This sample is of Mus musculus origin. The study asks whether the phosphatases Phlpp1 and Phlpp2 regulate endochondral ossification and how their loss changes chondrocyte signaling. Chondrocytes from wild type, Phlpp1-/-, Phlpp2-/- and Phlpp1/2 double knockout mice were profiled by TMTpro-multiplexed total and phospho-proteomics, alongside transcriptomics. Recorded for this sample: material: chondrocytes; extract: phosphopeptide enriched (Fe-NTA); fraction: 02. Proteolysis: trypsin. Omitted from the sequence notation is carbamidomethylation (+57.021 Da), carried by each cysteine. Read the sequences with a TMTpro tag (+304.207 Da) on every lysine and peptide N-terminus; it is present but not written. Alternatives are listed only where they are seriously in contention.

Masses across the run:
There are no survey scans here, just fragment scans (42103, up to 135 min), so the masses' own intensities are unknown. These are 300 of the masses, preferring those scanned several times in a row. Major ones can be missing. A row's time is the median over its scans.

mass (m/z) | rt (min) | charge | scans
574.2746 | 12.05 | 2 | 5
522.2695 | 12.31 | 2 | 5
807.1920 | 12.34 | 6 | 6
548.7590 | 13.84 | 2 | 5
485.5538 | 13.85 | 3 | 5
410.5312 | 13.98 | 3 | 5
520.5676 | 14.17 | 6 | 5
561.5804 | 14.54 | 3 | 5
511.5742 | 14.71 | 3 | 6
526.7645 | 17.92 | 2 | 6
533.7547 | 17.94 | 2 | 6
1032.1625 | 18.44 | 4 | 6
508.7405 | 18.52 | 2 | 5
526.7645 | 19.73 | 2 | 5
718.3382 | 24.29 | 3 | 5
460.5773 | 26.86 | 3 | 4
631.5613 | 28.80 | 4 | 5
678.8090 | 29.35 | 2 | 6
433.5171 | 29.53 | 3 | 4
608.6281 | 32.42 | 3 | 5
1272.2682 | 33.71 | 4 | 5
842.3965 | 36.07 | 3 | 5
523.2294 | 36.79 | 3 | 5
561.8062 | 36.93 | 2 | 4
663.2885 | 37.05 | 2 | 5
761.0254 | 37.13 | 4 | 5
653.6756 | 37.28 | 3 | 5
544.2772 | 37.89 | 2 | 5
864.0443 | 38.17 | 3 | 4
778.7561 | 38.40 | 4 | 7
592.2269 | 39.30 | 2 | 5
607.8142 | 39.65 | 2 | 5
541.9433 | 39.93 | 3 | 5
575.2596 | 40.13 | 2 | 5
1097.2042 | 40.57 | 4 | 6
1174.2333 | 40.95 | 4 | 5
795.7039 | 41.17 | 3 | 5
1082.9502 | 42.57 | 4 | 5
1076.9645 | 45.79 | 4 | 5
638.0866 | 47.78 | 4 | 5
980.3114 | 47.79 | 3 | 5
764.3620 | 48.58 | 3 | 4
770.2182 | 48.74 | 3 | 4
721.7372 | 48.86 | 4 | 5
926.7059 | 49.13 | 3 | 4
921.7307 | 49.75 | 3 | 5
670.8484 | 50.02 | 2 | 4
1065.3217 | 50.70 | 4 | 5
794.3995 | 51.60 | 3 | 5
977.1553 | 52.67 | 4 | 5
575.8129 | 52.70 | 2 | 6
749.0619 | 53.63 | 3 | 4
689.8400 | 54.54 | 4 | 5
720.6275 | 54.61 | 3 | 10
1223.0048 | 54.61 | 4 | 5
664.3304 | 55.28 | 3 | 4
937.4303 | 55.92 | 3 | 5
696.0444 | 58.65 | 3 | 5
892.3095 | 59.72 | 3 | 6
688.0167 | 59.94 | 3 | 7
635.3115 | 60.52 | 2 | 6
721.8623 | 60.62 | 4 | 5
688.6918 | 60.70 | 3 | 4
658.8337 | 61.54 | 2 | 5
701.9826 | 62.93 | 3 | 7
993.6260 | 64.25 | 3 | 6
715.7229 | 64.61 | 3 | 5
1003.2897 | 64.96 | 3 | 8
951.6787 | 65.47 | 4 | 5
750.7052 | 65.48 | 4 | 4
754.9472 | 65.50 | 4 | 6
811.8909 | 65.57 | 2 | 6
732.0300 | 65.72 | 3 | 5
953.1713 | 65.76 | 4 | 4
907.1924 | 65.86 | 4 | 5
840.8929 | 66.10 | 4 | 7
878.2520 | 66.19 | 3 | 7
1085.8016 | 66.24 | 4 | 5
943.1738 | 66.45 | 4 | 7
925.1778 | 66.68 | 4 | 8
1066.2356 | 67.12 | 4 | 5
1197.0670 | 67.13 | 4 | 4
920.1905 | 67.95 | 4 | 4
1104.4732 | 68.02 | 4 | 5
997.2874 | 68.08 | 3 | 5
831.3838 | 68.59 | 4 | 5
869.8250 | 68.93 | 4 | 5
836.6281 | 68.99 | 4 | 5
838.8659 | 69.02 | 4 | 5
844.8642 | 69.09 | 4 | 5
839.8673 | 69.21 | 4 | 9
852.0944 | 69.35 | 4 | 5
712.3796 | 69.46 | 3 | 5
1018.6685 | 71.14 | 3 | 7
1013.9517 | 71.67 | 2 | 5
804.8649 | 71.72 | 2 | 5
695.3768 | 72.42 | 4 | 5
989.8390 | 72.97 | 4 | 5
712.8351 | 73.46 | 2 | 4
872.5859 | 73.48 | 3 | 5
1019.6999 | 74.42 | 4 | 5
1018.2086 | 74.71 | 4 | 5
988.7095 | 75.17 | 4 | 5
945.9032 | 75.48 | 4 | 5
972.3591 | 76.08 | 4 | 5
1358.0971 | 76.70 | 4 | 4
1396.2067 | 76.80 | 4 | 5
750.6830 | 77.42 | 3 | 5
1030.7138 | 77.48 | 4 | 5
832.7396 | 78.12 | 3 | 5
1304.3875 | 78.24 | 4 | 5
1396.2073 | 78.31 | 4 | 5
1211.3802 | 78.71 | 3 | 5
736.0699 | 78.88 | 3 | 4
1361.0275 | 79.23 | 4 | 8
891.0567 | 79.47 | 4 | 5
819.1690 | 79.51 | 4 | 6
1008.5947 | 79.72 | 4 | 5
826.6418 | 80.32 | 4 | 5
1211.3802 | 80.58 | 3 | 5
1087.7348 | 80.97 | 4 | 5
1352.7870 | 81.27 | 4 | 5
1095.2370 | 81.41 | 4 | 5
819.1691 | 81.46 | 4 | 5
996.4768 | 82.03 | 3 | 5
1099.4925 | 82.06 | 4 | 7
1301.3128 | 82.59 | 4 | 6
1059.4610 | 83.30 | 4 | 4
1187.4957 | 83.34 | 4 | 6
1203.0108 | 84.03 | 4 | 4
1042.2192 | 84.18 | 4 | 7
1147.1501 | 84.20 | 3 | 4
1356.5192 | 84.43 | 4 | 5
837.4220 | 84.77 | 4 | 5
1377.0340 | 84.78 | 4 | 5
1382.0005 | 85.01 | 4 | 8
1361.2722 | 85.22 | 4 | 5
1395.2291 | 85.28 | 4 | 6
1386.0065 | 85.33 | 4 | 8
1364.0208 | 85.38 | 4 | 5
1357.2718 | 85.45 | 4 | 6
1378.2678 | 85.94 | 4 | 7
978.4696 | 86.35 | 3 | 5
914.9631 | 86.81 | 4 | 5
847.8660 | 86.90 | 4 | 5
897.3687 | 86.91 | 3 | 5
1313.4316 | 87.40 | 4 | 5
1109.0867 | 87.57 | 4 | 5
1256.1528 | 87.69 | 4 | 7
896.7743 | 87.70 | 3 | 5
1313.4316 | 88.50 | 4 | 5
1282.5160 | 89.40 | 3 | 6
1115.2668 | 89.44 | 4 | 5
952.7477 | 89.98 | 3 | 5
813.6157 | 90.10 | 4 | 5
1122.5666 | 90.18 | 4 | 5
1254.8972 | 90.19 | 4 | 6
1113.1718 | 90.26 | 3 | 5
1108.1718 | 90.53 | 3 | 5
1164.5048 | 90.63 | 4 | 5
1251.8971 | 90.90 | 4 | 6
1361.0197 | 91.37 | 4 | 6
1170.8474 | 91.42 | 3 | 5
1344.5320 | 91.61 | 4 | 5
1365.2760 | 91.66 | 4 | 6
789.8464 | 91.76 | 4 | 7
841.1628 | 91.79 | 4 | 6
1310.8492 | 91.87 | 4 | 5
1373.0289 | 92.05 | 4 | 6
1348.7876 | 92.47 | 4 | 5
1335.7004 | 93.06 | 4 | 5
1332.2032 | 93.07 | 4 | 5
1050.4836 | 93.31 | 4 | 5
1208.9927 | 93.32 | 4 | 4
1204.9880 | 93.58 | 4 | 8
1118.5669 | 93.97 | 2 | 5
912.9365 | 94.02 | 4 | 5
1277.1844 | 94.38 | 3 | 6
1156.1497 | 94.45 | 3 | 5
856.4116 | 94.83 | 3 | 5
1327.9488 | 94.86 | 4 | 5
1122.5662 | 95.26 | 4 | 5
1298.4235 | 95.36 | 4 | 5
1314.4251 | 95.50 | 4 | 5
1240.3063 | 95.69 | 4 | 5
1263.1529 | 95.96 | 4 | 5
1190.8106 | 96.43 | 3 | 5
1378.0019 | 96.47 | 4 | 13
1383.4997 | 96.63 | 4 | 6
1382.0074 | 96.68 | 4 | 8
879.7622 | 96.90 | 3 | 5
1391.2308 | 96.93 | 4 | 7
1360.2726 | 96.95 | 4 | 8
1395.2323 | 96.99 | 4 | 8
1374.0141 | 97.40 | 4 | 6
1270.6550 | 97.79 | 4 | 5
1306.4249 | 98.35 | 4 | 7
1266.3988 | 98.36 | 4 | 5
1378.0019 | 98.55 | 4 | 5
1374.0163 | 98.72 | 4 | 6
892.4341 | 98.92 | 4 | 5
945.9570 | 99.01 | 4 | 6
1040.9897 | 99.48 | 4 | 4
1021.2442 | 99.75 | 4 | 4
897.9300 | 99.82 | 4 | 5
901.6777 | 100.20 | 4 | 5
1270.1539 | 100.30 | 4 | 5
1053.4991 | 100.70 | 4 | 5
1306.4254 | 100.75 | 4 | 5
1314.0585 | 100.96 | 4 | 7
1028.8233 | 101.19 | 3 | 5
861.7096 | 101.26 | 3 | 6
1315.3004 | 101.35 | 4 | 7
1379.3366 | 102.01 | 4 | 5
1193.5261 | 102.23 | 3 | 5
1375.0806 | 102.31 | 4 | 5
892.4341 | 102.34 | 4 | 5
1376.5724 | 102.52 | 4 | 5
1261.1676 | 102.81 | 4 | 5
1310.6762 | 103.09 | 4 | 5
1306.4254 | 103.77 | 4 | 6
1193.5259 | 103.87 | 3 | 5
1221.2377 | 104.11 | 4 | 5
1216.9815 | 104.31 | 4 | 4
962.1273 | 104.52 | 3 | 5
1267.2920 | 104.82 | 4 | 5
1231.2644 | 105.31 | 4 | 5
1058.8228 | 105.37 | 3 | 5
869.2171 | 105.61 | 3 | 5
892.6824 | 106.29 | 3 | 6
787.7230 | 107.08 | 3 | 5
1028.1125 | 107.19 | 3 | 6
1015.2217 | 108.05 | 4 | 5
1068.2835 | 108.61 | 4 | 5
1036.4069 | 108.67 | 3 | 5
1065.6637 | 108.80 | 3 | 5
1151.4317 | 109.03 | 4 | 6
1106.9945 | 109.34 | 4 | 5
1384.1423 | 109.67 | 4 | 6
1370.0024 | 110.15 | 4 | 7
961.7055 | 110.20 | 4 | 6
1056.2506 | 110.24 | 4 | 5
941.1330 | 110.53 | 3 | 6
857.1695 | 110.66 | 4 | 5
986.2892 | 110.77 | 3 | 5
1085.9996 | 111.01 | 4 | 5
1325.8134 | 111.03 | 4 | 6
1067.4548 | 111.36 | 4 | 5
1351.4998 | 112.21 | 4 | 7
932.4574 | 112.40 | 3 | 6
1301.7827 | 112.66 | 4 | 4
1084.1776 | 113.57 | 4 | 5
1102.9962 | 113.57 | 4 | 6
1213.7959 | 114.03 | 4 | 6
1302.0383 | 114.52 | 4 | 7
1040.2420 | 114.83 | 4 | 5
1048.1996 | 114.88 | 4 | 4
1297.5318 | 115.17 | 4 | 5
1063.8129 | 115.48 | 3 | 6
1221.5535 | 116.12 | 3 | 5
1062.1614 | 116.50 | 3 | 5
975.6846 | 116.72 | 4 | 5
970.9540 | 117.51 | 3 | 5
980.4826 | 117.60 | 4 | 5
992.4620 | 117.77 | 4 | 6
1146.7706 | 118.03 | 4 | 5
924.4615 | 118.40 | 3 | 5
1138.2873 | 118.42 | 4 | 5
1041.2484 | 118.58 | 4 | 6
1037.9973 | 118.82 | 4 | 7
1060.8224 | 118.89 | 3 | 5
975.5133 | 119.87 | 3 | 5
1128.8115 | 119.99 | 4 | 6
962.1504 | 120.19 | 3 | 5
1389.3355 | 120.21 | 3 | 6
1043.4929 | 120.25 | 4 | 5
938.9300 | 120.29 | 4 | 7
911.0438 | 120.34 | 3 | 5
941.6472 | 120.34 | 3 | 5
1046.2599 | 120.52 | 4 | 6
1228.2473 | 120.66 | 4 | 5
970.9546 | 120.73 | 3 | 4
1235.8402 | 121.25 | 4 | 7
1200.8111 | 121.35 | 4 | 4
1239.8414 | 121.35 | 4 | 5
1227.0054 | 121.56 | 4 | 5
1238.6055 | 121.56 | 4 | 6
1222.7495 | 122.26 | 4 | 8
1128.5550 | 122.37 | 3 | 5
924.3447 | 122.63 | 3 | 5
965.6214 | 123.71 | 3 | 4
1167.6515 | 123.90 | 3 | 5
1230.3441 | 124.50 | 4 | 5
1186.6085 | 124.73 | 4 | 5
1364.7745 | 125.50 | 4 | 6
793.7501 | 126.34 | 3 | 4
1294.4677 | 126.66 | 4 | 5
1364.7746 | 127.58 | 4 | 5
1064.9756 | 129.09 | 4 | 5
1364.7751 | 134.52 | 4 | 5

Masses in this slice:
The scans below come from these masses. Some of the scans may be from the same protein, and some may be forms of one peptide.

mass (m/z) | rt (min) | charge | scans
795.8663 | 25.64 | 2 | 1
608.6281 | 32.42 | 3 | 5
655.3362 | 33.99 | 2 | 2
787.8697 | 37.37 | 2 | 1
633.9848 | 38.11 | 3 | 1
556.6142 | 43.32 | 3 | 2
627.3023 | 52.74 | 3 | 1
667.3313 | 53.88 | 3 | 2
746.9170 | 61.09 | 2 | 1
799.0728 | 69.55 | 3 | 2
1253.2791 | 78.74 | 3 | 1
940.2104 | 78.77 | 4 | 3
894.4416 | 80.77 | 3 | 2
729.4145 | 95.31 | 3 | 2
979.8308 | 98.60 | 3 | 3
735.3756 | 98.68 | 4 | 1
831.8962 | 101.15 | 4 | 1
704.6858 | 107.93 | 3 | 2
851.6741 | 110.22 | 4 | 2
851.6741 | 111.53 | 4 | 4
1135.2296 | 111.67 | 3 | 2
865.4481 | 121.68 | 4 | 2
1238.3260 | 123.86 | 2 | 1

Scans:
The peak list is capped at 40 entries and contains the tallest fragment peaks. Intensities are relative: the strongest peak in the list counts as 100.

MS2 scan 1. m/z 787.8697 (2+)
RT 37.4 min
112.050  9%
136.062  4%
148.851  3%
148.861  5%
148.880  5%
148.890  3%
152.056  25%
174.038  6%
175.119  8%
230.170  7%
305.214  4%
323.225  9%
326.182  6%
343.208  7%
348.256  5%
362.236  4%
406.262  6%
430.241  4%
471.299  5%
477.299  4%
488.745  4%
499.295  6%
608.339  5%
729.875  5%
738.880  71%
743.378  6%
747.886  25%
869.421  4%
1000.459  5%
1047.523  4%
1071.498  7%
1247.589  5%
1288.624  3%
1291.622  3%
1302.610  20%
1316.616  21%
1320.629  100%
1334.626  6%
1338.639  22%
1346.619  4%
Likeliest peptide: TAMGS[+79.9663]NQASPAR
Confidence: 99%
Other possibilities: -
Peak identities:
175.12	y1
305.21	tag ion
326.18	y3-NH3
343.21	y3
406.26	b1
430.24	y4
477.30	b2
608.34	b3
738.88	prec-H3PO4++
743.38	y7
869.42	y9-H3PO4
1000.46	y10-H3PO4
1047.52	b8-H3PO4
1071.50	y11-H3PO4

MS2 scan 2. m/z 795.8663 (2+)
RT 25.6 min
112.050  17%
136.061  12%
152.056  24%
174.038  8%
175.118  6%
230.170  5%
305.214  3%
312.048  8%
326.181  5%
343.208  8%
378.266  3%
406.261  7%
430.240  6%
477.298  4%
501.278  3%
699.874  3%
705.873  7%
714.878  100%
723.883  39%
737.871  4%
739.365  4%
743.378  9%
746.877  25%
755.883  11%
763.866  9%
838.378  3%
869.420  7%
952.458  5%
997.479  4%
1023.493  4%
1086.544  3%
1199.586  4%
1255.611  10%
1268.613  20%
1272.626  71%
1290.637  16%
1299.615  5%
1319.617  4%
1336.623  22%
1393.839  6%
Against scan 1, the neutral mass is about 15.99 Da heavier. Shared peaks include that scan's b1, b2, y1, y3, y4 and y7.
Likeliest peptide: TAM[+15.9949]GS[+79.9663]NQASPAR
Confidence: 99%
Other possibilities: -
Peak identities:
175.12	y1
305.21	tag ion
326.18	y3-NH3
343.21	y3
378.27	a1
406.26	b1
430.24	y4
477.30	b2
501.28	y5
743.38	y7
746.88	prec-H3PO4++
763.87	prec-CH4SO++
869.42	y9-H3PO4

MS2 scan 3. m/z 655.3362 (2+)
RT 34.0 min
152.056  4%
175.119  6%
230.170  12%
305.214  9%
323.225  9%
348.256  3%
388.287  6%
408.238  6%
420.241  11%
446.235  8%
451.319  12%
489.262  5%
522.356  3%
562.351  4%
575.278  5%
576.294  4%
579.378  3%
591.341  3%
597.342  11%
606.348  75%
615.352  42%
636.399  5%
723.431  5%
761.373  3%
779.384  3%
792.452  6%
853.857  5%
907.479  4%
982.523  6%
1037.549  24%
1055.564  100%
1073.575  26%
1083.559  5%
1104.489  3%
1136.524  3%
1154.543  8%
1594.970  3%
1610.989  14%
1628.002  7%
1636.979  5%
Likeliest peptide: DS[+79.9663]SGGAK
Confidence: 98%
Other possibilities: -
Peak identities:
305.21	tag ion
420.24	b1
451.32	y1
489.26	b2-H3PO4
522.36	y2
562.35	y3-NH3
576.29	b3-H3PO4
579.38	y3
606.35	prec-H3PO4++
636.40	y4
723.43	y5
761.37	b6-H3PO4
792.45	y6-H3PO4

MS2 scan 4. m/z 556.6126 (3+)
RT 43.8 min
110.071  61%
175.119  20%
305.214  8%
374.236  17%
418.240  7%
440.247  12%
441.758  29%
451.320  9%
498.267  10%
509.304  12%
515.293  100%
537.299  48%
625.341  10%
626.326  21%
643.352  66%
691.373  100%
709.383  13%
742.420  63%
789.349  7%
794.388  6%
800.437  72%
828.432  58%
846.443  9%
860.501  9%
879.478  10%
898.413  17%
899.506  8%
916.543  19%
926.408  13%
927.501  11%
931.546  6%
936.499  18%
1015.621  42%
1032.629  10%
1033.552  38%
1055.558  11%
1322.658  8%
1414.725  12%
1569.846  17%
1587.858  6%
Likeliest peptide: S[+79.9663]YPGHVQPATAR
Confidence: 99%
Other possibilities: -
Peak identities:
110.07	imm(H)
175.12	y1
305.21	tag ion
418.24	y4
440.25	y8++
498.27	y5-NH3
515.29	y5
537.30	b2-H3PO4
625.34	y6-H2O
626.33	y6-NH3
643.35	y6
691.37	b4-H3PO4
742.42	y7
789.35	b4
828.43	b5-H3PO4
879.48	y8
898.41	a5
926.41	b5
927.50	b6-H3PO4
936.50	y9
1033.55	y10
1055.56	b7-H3PO4

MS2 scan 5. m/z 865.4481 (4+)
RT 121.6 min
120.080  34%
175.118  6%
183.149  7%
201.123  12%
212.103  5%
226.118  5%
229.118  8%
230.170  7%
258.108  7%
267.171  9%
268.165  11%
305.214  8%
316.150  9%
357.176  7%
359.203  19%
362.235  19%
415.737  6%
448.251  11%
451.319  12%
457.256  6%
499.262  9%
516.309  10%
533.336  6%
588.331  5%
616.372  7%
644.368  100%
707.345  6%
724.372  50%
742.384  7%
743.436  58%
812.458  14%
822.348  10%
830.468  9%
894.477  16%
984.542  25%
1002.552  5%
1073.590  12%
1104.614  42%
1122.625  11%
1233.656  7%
Likeliest peptide: unassigned

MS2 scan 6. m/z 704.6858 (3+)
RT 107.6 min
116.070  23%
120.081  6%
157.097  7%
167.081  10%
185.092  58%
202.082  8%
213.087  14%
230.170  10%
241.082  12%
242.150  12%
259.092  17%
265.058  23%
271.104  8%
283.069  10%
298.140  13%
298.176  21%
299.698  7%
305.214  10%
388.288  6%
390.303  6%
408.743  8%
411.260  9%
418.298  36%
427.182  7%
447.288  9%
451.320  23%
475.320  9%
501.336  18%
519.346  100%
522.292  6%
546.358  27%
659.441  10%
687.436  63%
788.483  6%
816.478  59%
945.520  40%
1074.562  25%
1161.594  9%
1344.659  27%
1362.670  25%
Likeliest peptide: LTPAEEESNSLQLLS[+79.9663]P
Confidence: 99%
Other possibilities: -
Peak identities:
116.07	y1
185.09	y2-H3PO4
202.08	internal SN
241.08	internal EE-H2O
242.15	internal LQ
259.09	internal EE
265.06	y2-H2O
283.07	y2
298.14	internal PAE
298.18	y3-H3PO4
305.21	tag ion
390.30	a1
411.26	y4-H3PO4
418.30	b1
427.18	internal PAEE
501.34	b2-H2O
519.35	b2
659.44	a4
687.44	b4
788.48	a5
816.48	b5
945.52	b6
1074.56	b7
1161.59	b8
1344.66	b10-H2O
1362.67	b10

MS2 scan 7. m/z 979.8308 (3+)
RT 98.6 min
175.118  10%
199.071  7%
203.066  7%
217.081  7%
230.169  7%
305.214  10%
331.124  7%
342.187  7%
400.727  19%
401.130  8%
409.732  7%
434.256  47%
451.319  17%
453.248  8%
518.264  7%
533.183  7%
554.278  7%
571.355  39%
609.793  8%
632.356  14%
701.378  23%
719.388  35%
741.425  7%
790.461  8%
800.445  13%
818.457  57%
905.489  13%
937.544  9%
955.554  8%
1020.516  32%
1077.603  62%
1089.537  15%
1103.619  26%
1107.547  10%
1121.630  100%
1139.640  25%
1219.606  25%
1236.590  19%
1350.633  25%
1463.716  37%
Likeliest peptide: EPTSVSDSENIAAIPSPVTS[+79.9663]PVLSR
Confidence: 85%
Other possibilities: EPTSVSDSENIAAIPSPVT[+79.9663]SPVLSR (confidence 10%); EPTSVSDSENIAAIPS[+79.9663]PVTSPVLSR (confidence 5%)
Too few site-determining ions to place the modification firmly.
Peak identities (best match):
175.12	y1
199.07	internal SE-H2O
203.07	internal SD
217.08	internal SE
305.21	tag ion
331.12	internal SEN
434.26	b1
518.26	y9++
571.36	y5
632.36	b3
701.38	b4-H2O
719.39	b4
741.43	y7-H3PO4
790.46	a5
800.45	b5-H2O
818.46	b5
905.49	b6
937.54	y9-H3PO4
1020.52	b7
1089.54	b8-H2O
1107.55	b8
1121.63	y11-H3PO4
1219.61	y11
1236.59	b9
1350.63	b10
1463.72	b11

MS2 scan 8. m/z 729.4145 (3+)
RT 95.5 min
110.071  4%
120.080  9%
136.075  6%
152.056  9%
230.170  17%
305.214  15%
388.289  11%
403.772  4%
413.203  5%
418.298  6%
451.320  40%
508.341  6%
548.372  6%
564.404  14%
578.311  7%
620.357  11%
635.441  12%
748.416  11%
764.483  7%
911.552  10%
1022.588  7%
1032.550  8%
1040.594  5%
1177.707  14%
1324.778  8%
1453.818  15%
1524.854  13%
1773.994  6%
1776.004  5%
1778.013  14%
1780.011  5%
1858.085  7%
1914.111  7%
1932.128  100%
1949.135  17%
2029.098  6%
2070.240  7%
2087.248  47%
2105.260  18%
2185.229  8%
Likeliest peptide: KS[+79.9663]ELEFEALK
Confidence: 99%
Other possibilities: -
Peak identities:
120.08	imm(F)
305.21	tag ion
403.77	b2-H3PO4++
451.32	y1
564.40	y2
635.44	y3
764.48	y4
911.55	y5
1022.59	y6-H2O
1040.59	y6
1177.71	b5-H3PO4
1324.78	b6-H3PO4
1453.82	b7-H3PO4
1524.85	b8-H3PO4

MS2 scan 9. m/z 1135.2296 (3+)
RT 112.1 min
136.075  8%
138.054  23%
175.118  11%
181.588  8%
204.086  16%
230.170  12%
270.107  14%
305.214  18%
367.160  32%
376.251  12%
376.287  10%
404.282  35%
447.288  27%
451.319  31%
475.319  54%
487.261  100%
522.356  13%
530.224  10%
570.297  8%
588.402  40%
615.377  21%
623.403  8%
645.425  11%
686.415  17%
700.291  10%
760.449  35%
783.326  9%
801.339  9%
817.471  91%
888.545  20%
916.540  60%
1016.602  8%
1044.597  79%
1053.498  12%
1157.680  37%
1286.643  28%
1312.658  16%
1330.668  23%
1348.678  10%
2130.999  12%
Likeliest peptide: VALGDGVQLPPGDYSTTPGGTLFSTT[+79.9663]PGGTR
Confidence: 70%
Other possibilities: -
Peak identities:
136.08	imm(Y)
175.12	y1
270.11	internal PGD
305.21	tag ion
367.16	internal PPGD
376.29	a1
404.28	b1
475.32	b2
487.26	y5
530.22	internal PPGDY
570.30	y6-H3PO4
588.40	b3
645.43	b4
760.45	b5
817.47	b6
888.55	a7
916.54	b7
1016.60	a8
1044.60	b8
1157.68	b9
1330.67	y14-H3PO4

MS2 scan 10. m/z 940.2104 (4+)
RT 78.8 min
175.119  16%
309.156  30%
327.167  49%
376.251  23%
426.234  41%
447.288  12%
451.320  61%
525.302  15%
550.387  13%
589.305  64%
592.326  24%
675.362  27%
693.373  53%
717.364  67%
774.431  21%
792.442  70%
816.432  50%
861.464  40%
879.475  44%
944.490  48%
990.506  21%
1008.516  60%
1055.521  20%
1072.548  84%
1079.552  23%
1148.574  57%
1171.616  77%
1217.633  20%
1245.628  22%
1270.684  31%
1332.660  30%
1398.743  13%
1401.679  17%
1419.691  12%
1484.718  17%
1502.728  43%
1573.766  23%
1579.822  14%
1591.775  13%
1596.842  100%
Likeliest peptide: ASETVSEAS[+79.9663]PSSTASQTGVPTQVVQQVQGTQQR
Confidence: 90%
Other possibilities: -
Peak identities:
175.12	y1
309.16	internal PTQ-H2O
327.17	internal PTQ
376.25	b1
426.23	internal VPTQ
525.30	internal PTQVV
589.31	y5
592.33	b3
675.36	b4-H2O
693.37	b4
717.36	y6
774.43	b5-H2O
792.44	b5
816.43	y7
861.46	b6-H2O
879.48	b6
944.49	y8
990.51	b7-H2O
1008.52	b7
1055.52	y9-NH3
1072.55	y9
1079.55	b8
1148.57	b9-H3PO4
1171.62	y10
1245.63	b10-H3PO4
1270.68	y11
1332.66	b11-H3PO4
1398.74	y12
1419.69	b12-H3PO4
1579.82	y14-NH3
1591.78	b14-H3PO4
1596.84	y14

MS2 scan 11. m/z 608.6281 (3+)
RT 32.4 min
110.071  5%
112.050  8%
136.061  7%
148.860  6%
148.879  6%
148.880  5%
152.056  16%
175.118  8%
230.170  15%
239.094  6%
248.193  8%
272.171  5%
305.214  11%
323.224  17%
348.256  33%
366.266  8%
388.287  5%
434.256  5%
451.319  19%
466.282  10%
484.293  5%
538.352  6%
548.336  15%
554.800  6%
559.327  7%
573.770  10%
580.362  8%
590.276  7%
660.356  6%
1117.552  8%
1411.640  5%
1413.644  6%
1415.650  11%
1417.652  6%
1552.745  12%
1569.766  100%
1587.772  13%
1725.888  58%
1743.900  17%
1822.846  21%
Likeliest peptide: ES[+79.9663]DREQDEK
Confidence: 90%
Other possibilities: -
Peak identities:
305.21	tag ion
434.26	b1
451.32	y1
554.80	y6++
573.77	b7-H3PO4++
580.36	y2

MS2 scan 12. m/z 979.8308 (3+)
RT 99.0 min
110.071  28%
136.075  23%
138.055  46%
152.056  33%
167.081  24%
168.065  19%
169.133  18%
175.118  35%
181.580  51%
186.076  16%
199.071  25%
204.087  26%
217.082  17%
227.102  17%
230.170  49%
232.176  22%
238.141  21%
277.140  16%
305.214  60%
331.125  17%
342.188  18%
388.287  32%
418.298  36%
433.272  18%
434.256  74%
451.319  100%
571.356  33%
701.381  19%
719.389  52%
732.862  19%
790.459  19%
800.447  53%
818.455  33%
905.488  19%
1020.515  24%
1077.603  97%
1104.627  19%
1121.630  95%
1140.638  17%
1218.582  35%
Same precursor as scan 7 and at about the same time. The peaks in common include scan 7's b1, b4, b5, b6, b7, y1 and y5.
Likeliest peptide: EPTSVSDSENIAAIPSPVTS[+79.9663]PVLSR
Confidence: 55%
Other possibilities: EPTSVSDSENIAAIPS[+79.9663]PVTSPVLSR (confidence 25%); EPTSVSDSENIAAIPSPVT[+79.9663]SPVLSR (confidence 5%)
Too few site-determining ions to place the modification firmly.
Peak identities (best match):
175.12	y1
305.21	tag ion
331.13	internal SEN
434.26	b1
571.36	y5
701.38	b4-H2O
719.39	b4
790.46	a5
800.45	b5-H2O
818.46	b5
905.49	b6
1020.52	b7
1121.63	y11-H3PO4
1218.58	b9-H2O

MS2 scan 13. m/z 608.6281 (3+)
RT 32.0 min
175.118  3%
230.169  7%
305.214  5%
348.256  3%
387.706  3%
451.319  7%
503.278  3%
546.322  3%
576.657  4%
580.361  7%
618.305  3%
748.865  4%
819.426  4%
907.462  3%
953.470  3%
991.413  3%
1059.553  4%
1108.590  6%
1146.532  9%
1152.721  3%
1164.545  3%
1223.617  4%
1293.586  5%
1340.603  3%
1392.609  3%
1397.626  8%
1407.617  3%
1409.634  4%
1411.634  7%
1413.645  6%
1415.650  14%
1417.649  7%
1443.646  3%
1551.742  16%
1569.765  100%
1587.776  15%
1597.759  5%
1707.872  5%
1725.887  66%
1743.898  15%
Likeliest peptide: ES[+79.9663]DREQDEK
Confidence: 90%
Other possibilities: -
Peak identities:
305.21	tag ion
387.71	b4-H3PO4++
451.32	y1
503.28	b2-H3PO4
580.36	y2
618.31	b3-H3PO4
1108.59	y6
1146.53	b7-H3PO4
1223.62	y7

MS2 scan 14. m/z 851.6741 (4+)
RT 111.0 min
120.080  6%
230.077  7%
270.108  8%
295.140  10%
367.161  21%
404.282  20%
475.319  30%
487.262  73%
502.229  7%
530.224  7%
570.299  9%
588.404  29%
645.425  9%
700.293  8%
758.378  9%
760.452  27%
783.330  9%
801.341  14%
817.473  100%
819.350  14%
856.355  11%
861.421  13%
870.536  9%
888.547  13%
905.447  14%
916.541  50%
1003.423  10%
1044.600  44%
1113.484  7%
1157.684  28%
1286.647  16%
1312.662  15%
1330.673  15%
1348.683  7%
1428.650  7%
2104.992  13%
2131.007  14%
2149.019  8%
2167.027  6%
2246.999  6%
Likeliest peptide: VALGDGVQLPPGDYSTTPGGTLFSTT[+79.9663]PGGTR
Confidence: 85%
Other possibilities: -
Peak identities:
120.08	imm(F)
230.08	internal GDG
270.11	internal PGD
367.16	internal PPGD
404.28	b1
475.32	b2
487.26	y5
530.22	internal PPGDY
570.30	y6-H3PO4
588.40	b3
645.43	b4
758.38	y8-H3PO4
760.45	b5
817.47	b6
856.36	y8
888.55	a7
905.45	y9-H3PO4
916.54	b7
1003.42	y9
1044.60	b8
1157.68	b9
1330.67	y14-H3PO4
1428.65	y14
2149.02	y22-H3PO4
2247.00	y22

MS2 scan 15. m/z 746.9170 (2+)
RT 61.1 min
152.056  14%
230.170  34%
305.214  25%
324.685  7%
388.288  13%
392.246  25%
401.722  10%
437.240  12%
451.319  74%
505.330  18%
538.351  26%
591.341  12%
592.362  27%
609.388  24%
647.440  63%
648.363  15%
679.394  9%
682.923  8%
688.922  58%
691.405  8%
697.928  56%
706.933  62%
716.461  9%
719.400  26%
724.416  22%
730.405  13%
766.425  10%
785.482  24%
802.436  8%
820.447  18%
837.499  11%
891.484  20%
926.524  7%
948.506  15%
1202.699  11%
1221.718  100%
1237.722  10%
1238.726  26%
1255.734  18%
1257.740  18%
Likeliest peptide: SLSSS[+79.9663]PVK
Confidence: 99%
Other possibilities: -
Peak identities:
305.21	tag ion
392.25	b1
451.32	y1
505.33	b2
592.36	b3
647.44	y3
679.39	b4
697.93	prec-H3PO4++
716.46	y4-H3PO4

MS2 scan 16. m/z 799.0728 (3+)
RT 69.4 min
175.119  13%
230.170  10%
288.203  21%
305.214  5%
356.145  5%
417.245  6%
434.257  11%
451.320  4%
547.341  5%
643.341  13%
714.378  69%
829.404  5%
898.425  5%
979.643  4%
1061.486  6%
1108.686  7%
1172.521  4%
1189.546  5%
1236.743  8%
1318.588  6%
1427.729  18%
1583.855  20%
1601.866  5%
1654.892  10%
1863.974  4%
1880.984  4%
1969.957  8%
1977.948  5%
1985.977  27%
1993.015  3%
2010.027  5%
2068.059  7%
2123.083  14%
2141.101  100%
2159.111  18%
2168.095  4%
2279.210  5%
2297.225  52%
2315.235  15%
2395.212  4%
Likeliest peptide: ELKEQYS[+79.9663]DAPEEIR
Confidence: 99%
Other possibilities: -
Peak identities:
175.12	y1
288.20	y2
305.21	tag ion
356.15	internal PEE
417.25	y3
434.26	b1
547.34	b2
643.34	y5
714.38	y6
829.40	y7
898.43	y8-H3PO4
979.64	b3
1061.49	y9-H3PO4
1108.69	b4
1189.55	y10-H3PO4
1236.74	b5
1318.59	y11-H3PO4
1583.86	b8-H3PO4
1654.89	b9-H3PO4
1863.97	y13-H3PO4
1880.98	b11-H3PO4
2010.03	b12-H3PO4
2395.21	prec

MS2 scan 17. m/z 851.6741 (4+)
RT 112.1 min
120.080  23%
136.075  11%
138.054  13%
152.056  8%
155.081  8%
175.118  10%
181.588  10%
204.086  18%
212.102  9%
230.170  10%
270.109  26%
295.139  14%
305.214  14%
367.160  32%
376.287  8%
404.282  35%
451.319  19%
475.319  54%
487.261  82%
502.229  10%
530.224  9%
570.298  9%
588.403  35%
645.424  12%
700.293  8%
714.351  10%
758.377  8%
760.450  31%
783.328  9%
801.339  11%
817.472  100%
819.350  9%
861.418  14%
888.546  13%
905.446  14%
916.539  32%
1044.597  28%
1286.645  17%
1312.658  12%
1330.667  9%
Same precursor as scan 14. Recurring here: that scan's b2, b3, b4, b5, b6, b7, b8 and y5.
Likeliest peptide: VALGDGVQLPPGDYSTTPGGTLFSTT[+79.9663]PGGTR
Confidence: 85%
Other possibilities: -
Peak identities:
120.08	imm(F)
136.08	imm(Y)
155.08	internal PG
175.12	y1
212.10	internal PGG
270.11	internal PGD
305.21	tag ion
367.16	internal PPGD
376.29	a1
404.28	b1
475.32	b2
487.26	y5
530.22	internal PPGDY
570.30	y6-H3PO4
588.40	b3
645.42	b4
758.38	y8-H3PO4
760.45	b5
817.47	b6
888.55	a7
905.45	y9-H3PO4
916.54	b7
1044.60	b8
1330.67	y14-H3PO4

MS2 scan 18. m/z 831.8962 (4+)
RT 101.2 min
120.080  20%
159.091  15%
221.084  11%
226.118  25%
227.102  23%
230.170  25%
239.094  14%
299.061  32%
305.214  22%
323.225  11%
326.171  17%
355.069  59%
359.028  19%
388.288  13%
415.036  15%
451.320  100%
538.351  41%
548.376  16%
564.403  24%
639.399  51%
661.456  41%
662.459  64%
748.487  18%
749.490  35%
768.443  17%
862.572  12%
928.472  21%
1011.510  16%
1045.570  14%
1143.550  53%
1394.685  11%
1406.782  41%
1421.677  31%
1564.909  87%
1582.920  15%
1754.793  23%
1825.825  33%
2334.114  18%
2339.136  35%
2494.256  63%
Likeliest peptide: RDSFIGT[+79.9663]PYWM[+15.9949]APEVVM[+15.9949]CETSK
Confidence: 60%
Other possibilities: RDSFIGTPY[+79.9663]WM[+15.9949]APEVVM[+15.9949]CETSK (confidence 15%); RDS[+79.9663]FIGTPYWM[+15.9949]APEVVM[+15.9949]CETSK (confidence 10%)
Too few site-determining ions to place the modification firmly.
Peak identities (best match):
120.08	imm(F)
159.09	imm(W)
305.21	tag ion
326.17	internal PEV
451.32	y1
538.35	y2
639.40	y3
768.44	y4
928.47	y5
1011.51	y6-CH4SO
1143.55	b7-H2O
1421.68	b9
1754.79	b11
1825.83	b12

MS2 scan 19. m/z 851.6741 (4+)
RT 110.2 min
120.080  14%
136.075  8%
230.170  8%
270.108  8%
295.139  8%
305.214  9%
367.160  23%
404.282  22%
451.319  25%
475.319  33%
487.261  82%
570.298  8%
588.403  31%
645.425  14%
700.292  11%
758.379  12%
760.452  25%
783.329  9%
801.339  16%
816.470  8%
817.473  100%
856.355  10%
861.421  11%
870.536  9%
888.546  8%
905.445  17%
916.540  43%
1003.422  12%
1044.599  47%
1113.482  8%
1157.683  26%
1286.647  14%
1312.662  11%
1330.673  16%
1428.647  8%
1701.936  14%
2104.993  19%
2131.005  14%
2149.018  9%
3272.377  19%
The same precursor as scan 14. The peaks in common include scan 14's b6, b7, b8, b9, y5, y8, y9 and y14.
Likeliest peptide: VALGDGVQLPPGDYSTTPGGTLFSTT[+79.9663]PGGTR
Confidence: 85%
Other possibilities: -
Peak identities:
120.08	imm(F)
136.08	imm(Y)
270.11	internal PGD
305.21	tag ion
367.16	internal PPGD
404.28	b1
475.32	b2
487.26	y5
570.30	y6-H3PO4
588.40	b3
645.43	b4
758.38	y8-H3PO4
760.45	b5
817.47	b6
856.36	y8
888.55	a7
905.45	y9-H3PO4
916.54	b7
1003.42	y9
1044.60	b8
1157.68	b9
1330.67	y14-H3PO4
1428.65	y14
2149.02	y22-H3PO4

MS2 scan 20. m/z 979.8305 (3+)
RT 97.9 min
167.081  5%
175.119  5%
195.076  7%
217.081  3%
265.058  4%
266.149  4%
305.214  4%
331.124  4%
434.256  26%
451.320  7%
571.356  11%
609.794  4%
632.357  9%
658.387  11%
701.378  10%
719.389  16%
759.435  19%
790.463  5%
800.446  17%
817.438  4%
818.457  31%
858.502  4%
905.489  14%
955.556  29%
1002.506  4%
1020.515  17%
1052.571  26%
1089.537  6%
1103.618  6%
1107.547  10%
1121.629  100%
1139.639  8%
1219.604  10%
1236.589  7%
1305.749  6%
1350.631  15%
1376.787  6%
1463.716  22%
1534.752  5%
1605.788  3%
The same precursor as scan 7. A modification may sit on another residue here, which would move the fragments between the two sites. Shared peaks include that scan's b7, b8, b9, b10, b11, y1, y5 and y11.
Likeliest peptide: EPTSVSDSENIAAIPS[+79.9663]PVTSPVLSR
Confidence: 99%
Other possibilities: -
Peak identities:
175.12	y1
217.08	internal SE
265.06	internal PS[+79.9663]
305.21	tag ion
331.12	internal SEN
434.26	b1
571.36	y5
632.36	b3
658.39	y6
701.38	b4-H2O
719.39	b4
759.44	y7
790.46	a5
800.45	b5-H2O
818.46	b5
858.50	y8
905.49	b6
955.56	y9
1002.51	b7-H2O
1020.52	b7
1089.54	b8-H2O
1107.55	b8
1121.63	y11-H3PO4
1219.60	y11
1236.59	b9
1305.75	y13-H3PO4
1350.63	b10
1376.79	y14-H3PO4
1463.72	b11
1534.75	b12
1605.79	b13

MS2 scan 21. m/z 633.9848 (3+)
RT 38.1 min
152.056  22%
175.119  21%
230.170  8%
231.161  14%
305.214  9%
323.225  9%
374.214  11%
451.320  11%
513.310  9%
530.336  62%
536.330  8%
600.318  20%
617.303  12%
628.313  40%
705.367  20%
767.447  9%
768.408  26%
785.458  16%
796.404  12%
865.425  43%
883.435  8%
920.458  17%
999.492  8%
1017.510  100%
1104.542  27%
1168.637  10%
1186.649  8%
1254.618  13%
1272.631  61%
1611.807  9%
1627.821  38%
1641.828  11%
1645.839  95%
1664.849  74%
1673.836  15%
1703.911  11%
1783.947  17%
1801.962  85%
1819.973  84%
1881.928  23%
Likeliest peptide: RS[+79.9663]PASPSQAPYAQR
Confidence: 99%
Other possibilities: -
Peak identities:
175.12	y1
231.16	b1++
305.21	tag ion
374.21	y3
530.34	b2-H3PO4
600.32	a2
617.30	y5-NH3
628.31	b2
705.37	y6
768.41	a4
785.46	b5-H3PO4
796.40	b4
865.43	b5-H2O
883.44	b5
920.46	y8
999.49	y9-H2O
1017.51	y9
1104.54	y10
1168.64	b9-H3PO4
1254.62	y12-H2O
1272.63	y12

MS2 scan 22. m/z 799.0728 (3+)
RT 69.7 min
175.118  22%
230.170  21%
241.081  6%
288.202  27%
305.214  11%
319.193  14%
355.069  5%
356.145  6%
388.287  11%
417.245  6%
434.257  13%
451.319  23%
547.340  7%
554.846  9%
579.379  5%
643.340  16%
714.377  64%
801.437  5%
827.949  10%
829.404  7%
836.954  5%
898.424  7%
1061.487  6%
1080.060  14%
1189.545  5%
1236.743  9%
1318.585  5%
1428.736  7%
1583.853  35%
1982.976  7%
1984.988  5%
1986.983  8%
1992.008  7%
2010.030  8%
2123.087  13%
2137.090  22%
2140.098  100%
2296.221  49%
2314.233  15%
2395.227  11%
The same precursor as scan 16 and at about the same time. Shared peaks include scan 16's b2, b5, y1, y2, y3, y5, y6 and y7.
Likeliest peptide: ELKEQYS[+79.9663]DAPEEIR
Confidence: 99%
Other possibilities: -
Peak identities:
175.12	y1
288.20	y2
305.21	tag ion
356.15	internal PEE
417.25	y3
434.26	b1
547.34	b2
554.85	b4++
643.34	y5
714.38	y6
827.95	b9-H3PO4++
829.40	y7
898.42	y8-H3PO4
1061.49	y9-H3PO4
1189.55	y10-H3PO4
1236.74	b5
1318.59	y11-H3PO4
1583.85	b8-H3PO4
2010.03	b12-H3PO4

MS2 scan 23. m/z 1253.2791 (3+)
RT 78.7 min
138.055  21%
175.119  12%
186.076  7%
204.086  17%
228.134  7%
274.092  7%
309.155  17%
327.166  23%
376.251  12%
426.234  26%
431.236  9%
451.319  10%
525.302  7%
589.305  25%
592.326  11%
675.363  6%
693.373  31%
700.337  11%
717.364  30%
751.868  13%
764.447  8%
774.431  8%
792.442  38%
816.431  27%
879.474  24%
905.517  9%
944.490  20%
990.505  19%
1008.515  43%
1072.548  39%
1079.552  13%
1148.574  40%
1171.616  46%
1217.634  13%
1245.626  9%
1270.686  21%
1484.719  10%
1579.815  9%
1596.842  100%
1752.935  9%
The same neutral mass as scan 10, in a different charge state and at about the same time. The peaks in common include that scan's y5, y6, y7, y8, y9, y10, y11 and y14.
Likeliest peptide: ASETVSEAS[+79.9663]PSSTASQTGVPTQVVQQVQGTQQR
Confidence: 90%
Other possibilities: -
Peak identities:
175.12	y1
228.13	internal QV
309.16	internal PTQ-H2O
327.17	internal PTQ
376.25	b1
426.23	internal VPTQ
431.24	y3
525.30	internal PTQVV
589.31	y5
592.33	b3
675.36	b4-H2O
693.37	b4
700.34	y6-NH3
717.36	y6
764.45	a5
774.43	b5-H2O
792.44	b5
816.43	y7
879.47	b6
944.49	y8
990.51	b7-H2O
1008.52	b7
1072.55	y9
1079.55	b8
1148.57	b9-H3PO4
1171.62	y10
1245.63	b10-H3PO4
1270.69	y11
1579.82	y14-NH3
1596.84	y14
1752.94	y16

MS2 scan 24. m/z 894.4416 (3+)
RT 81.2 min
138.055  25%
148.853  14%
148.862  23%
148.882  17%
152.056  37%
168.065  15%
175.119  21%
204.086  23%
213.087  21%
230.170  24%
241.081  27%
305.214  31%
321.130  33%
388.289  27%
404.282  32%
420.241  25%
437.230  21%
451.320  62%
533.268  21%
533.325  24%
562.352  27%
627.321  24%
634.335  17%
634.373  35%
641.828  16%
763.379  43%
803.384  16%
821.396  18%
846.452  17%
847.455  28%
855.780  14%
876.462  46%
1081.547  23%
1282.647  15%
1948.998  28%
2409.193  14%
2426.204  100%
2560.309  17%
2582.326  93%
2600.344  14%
Likeliest peptide: DVDELPSLQPSVGS[+79.9663]PSRPSSSR
Confidence: 65%
Other possibilities: DVDELPSLQPS[+79.9663]VGSPSRPSSSR (confidence 20%)
Too few site-determining ions to place the modification firmly.
Peak identities (best match):
175.12	y1
305.21	tag ion
420.24	b1
437.23	y8++
533.27	y5
634.34	b3
641.83	y13-H3PO4++
763.38	b4
876.46	b5
1282.65	y13-H3PO4

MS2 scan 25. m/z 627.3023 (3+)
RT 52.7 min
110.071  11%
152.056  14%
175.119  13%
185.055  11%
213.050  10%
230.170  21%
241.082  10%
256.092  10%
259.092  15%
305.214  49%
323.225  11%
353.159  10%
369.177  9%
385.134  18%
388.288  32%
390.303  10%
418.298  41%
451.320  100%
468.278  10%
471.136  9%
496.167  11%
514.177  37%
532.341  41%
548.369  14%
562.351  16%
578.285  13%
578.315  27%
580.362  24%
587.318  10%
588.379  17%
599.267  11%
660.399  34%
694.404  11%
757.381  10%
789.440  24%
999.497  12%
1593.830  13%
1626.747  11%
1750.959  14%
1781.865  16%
Likeliest peptide: LNQEDS[+79.9663]DNEK
Confidence: 99%
Other possibilities: -
Peak identities:
305.21	tag ion
390.30	a1
418.30	b1
451.32	y1
532.34	b2
562.35	y2-H2O
580.36	y2
660.40	b3
694.40	y3
789.44	b4

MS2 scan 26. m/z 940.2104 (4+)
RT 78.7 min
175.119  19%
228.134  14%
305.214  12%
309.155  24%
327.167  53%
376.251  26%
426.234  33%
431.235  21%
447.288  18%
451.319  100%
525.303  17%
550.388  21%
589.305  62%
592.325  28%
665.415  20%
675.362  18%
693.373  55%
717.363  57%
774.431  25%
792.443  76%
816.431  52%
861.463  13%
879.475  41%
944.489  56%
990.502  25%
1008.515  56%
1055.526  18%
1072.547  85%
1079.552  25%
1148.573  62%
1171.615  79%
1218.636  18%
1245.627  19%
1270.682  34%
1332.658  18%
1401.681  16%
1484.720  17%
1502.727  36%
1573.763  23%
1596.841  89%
Same precursor as scan 10 and at about the same time. The peaks in common include that scan's y5, y6, y7, y8, y9, y10, y11 and y14.
Likeliest peptide: ASETVSEAS[+79.9663]PSSTASQTGVPTQVVQQVQGTQQR
Confidence: 90%
Other possibilities: -
Peak identities:
175.12	y1
228.13	internal QV
305.21	tag ion
309.16	internal PTQ-H2O
327.17	internal PTQ
376.25	b1
426.23	internal VPTQ
431.24	y3
525.30	internal PTQVV
589.31	y5
592.33	b3
675.36	b4-H2O
693.37	b4
717.36	y6
774.43	b5-H2O
792.44	b5
816.43	y7
861.46	b6-H2O
879.48	b6
944.49	y8
990.50	b7-H2O
1008.52	b7
1055.53	y9-NH3
1072.55	y9
1079.55	b8
1148.57	b9-H3PO4
1171.62	y10
1245.63	b10-H3PO4
1270.68	y11
1332.66	b11-H3PO4
1596.84	y14

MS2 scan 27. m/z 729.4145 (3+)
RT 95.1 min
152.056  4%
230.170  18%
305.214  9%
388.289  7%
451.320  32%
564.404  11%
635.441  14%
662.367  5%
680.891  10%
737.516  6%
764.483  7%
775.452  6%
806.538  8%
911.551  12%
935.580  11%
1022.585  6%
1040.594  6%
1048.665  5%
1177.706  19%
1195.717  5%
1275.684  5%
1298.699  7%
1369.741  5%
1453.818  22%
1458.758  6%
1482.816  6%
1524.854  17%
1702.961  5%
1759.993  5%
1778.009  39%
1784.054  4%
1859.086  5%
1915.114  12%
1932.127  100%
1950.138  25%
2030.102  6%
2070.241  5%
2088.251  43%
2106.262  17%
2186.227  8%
Same precursor as scan 8 and at about the same time. Shared peaks include scan 8's y1, y2, y3, y4, y5 and y6.
Likeliest peptide: KS[+79.9663]ELEFEALK
Confidence: 99%
Other possibilities: -
Peak identities:
305.21	tag ion
451.32	y1
564.40	y2
635.44	y3
737.52	b1
764.48	y4
806.54	b2-H3PO4
911.55	y5
935.58	b3-H3PO4
1022.59	y6-H2O
1040.59	y6
1048.67	b4-H3PO4
1177.71	b5-H3PO4
1275.68	b5
1453.82	b7-H3PO4
1524.85	b8-H3PO4
2186.23	prec

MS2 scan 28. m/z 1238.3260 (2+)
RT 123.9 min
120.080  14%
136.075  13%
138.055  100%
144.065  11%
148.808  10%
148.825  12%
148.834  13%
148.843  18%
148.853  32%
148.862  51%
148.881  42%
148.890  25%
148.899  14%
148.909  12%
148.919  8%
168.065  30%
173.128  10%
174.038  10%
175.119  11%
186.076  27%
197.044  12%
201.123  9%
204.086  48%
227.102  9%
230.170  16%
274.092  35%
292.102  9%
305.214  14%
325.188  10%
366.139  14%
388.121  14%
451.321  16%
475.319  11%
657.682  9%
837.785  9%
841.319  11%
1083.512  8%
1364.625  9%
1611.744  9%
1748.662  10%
Likeliest peptide: no peptide assigned

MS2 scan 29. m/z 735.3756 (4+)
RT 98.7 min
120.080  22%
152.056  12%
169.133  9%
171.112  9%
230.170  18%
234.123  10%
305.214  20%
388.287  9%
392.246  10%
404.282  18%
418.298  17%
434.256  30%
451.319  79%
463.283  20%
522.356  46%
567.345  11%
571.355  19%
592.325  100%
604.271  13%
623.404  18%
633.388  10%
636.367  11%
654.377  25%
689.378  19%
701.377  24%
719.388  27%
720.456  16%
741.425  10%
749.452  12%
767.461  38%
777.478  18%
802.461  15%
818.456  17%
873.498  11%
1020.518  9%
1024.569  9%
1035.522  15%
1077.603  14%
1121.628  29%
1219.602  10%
Likeliest peptide: EPTSVSDSENIAAIPSPVTS[+79.9663]PVLSR via the M+1 peak
Confidence: 75%
Other possibilities: EPTSVSDSENIAAIPSPVT[+79.9663]SPVLSR via the M+1 peak (confidence 10%)
Too few site-determining ions to place the modification firmly.
Peak identities (best match):
305.21	tag ion
434.26	b1
571.36	y5
701.38	b4-H2O
719.39	b4
741.43	y7-H3PO4
802.46	y16-H3PO4++
818.46	b5
1020.52	b7
1024.57	y10-H3PO4
1035.52	y9
1121.63	y11-H3PO4
1219.60	y11

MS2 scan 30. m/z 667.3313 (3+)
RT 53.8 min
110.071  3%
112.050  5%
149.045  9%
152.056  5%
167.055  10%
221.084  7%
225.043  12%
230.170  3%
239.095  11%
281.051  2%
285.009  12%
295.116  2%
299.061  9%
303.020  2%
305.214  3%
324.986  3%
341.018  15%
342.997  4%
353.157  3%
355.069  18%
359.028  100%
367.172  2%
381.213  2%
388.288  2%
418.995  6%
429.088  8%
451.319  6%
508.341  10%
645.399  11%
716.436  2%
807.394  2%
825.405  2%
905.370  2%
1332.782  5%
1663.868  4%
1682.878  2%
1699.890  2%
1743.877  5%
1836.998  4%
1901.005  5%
Likeliest peptide: GS[+79.9663]SYGSLM[+15.9949]TAHGK
Confidence: 35%
Other possibilities: GSS[+79.9663]YGSLM[+15.9949]TAHGK (confidence 35%); GSSYGS[+79.9663]LM[+15.9949]TAHGK (confidence 10%); GSSY[+79.9663]GSLM[+15.9949]TAHGK (confidence 5%)
Too few site-determining ions to place the modification firmly.
Peak identities (best match):
110.07	imm(H)
305.21	tag ion
451.32	y1
508.34	y2
645.40	y3
716.44	y4
825.41	b6-H3PO4
905.37	b6-H2O

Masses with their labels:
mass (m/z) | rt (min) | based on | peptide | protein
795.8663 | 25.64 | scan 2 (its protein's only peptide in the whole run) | TAM[+15.9949]GS[+79.9663]NQASPAR | Niban1 (rests on one peptide)
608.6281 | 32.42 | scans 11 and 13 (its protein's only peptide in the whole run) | ES[+79.9663]DREQDEK | Sec63 (rests on one peptide)
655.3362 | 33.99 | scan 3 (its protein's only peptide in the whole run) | DS[+79.9663]SGGAK | Prkab1 (rests on one peptide)
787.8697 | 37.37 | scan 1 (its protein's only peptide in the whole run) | TAMGS[+79.9663]NQASPAR | Niban1 (rests on one peptide)
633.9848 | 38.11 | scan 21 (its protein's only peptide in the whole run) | RS[+79.9663]PASPSQAPYAQR | Cpeb3 (rests on one peptide)
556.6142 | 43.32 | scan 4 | S[+79.9663]YPGHVQPATAR | Hook3
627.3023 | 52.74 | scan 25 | LNQEDS[+79.9663]DNEK | Hook3
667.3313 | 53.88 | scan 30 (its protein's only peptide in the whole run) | GS[+79.9663]SYGSLM[+15.9949]TAHGK (site uncertain) | Npr2 (rests on one peptide)
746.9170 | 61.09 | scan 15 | SLSSS[+79.9663]PVK | Cdc42ep4
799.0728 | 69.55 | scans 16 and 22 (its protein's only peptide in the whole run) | ELKEQYS[+79.9663]DAPEEIR | Ngdn (rests on one peptide)
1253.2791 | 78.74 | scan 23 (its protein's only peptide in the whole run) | ASETVSEAS[+79.9663]PSSTASQTGVPTQVVQQVQGTQQR | Rfx1 (rests on one peptide)
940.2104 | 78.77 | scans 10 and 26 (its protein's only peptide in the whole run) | ASETVSEAS[+79.9663]PSSTASQTGVPTQVVQQVQGTQQR | Rfx1 (rests on one peptide)
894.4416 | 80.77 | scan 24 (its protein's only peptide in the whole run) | DVDELPSLQPSVGS[+79.9663]PSRPSSSR (site uncertain) | Strn (rests on one peptide)
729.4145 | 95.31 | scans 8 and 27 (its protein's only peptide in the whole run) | KS[+79.9663]ELEFEALK | Wdr44 (rests on one peptide)
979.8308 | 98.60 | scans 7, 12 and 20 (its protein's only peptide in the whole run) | EPTSVSDSENIAAIPS[+79.9663]PVTSPVLSR | Ddhd1 (rests on one peptide)
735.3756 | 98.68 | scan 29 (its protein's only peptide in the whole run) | EPTSVSDSENIAAIPSPVTS[+79.9663]PVLSR via the M+1 peak (site uncertain) | Ddhd1 (rests on one peptide)
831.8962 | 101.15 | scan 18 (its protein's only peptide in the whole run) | RDSFIGT[+79.9663]PYWM[+15.9949]APEVVM[+15.9949]CETSK (site uncertain) | Slk (rests on one peptide)
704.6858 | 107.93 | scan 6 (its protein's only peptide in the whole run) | LTPAEEESNSLQLLS[+79.9663]P | Mtx3 (rests on one peptide)
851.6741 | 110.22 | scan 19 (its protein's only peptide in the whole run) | VALGDGVQLPPGDYSTTPGGTLFSTT[+79.9663]PGGTR | Eif4ebp1 (rests on one peptide)
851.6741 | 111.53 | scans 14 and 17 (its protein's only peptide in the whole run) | VALGDGVQLPPGDYSTTPGGTLFSTT[+79.9663]PGGTR | Eif4ebp1 (rests on one peptide)
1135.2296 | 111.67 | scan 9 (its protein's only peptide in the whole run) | VALGDGVQLPPGDYSTTPGGTLFSTT[+79.9663]PGGTR (uncertain) | Eif4ebp1, if the peptide is right (rests on one peptide)
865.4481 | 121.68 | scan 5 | unassigned | -
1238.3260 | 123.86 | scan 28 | unassigned | -

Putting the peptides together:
- Scans 4 and 25: 2 peptides of Protein Hook homolog 3 (Hook3, Q8BUK6). These scans cover residues 479-488 and 707-718 of its 718 residues.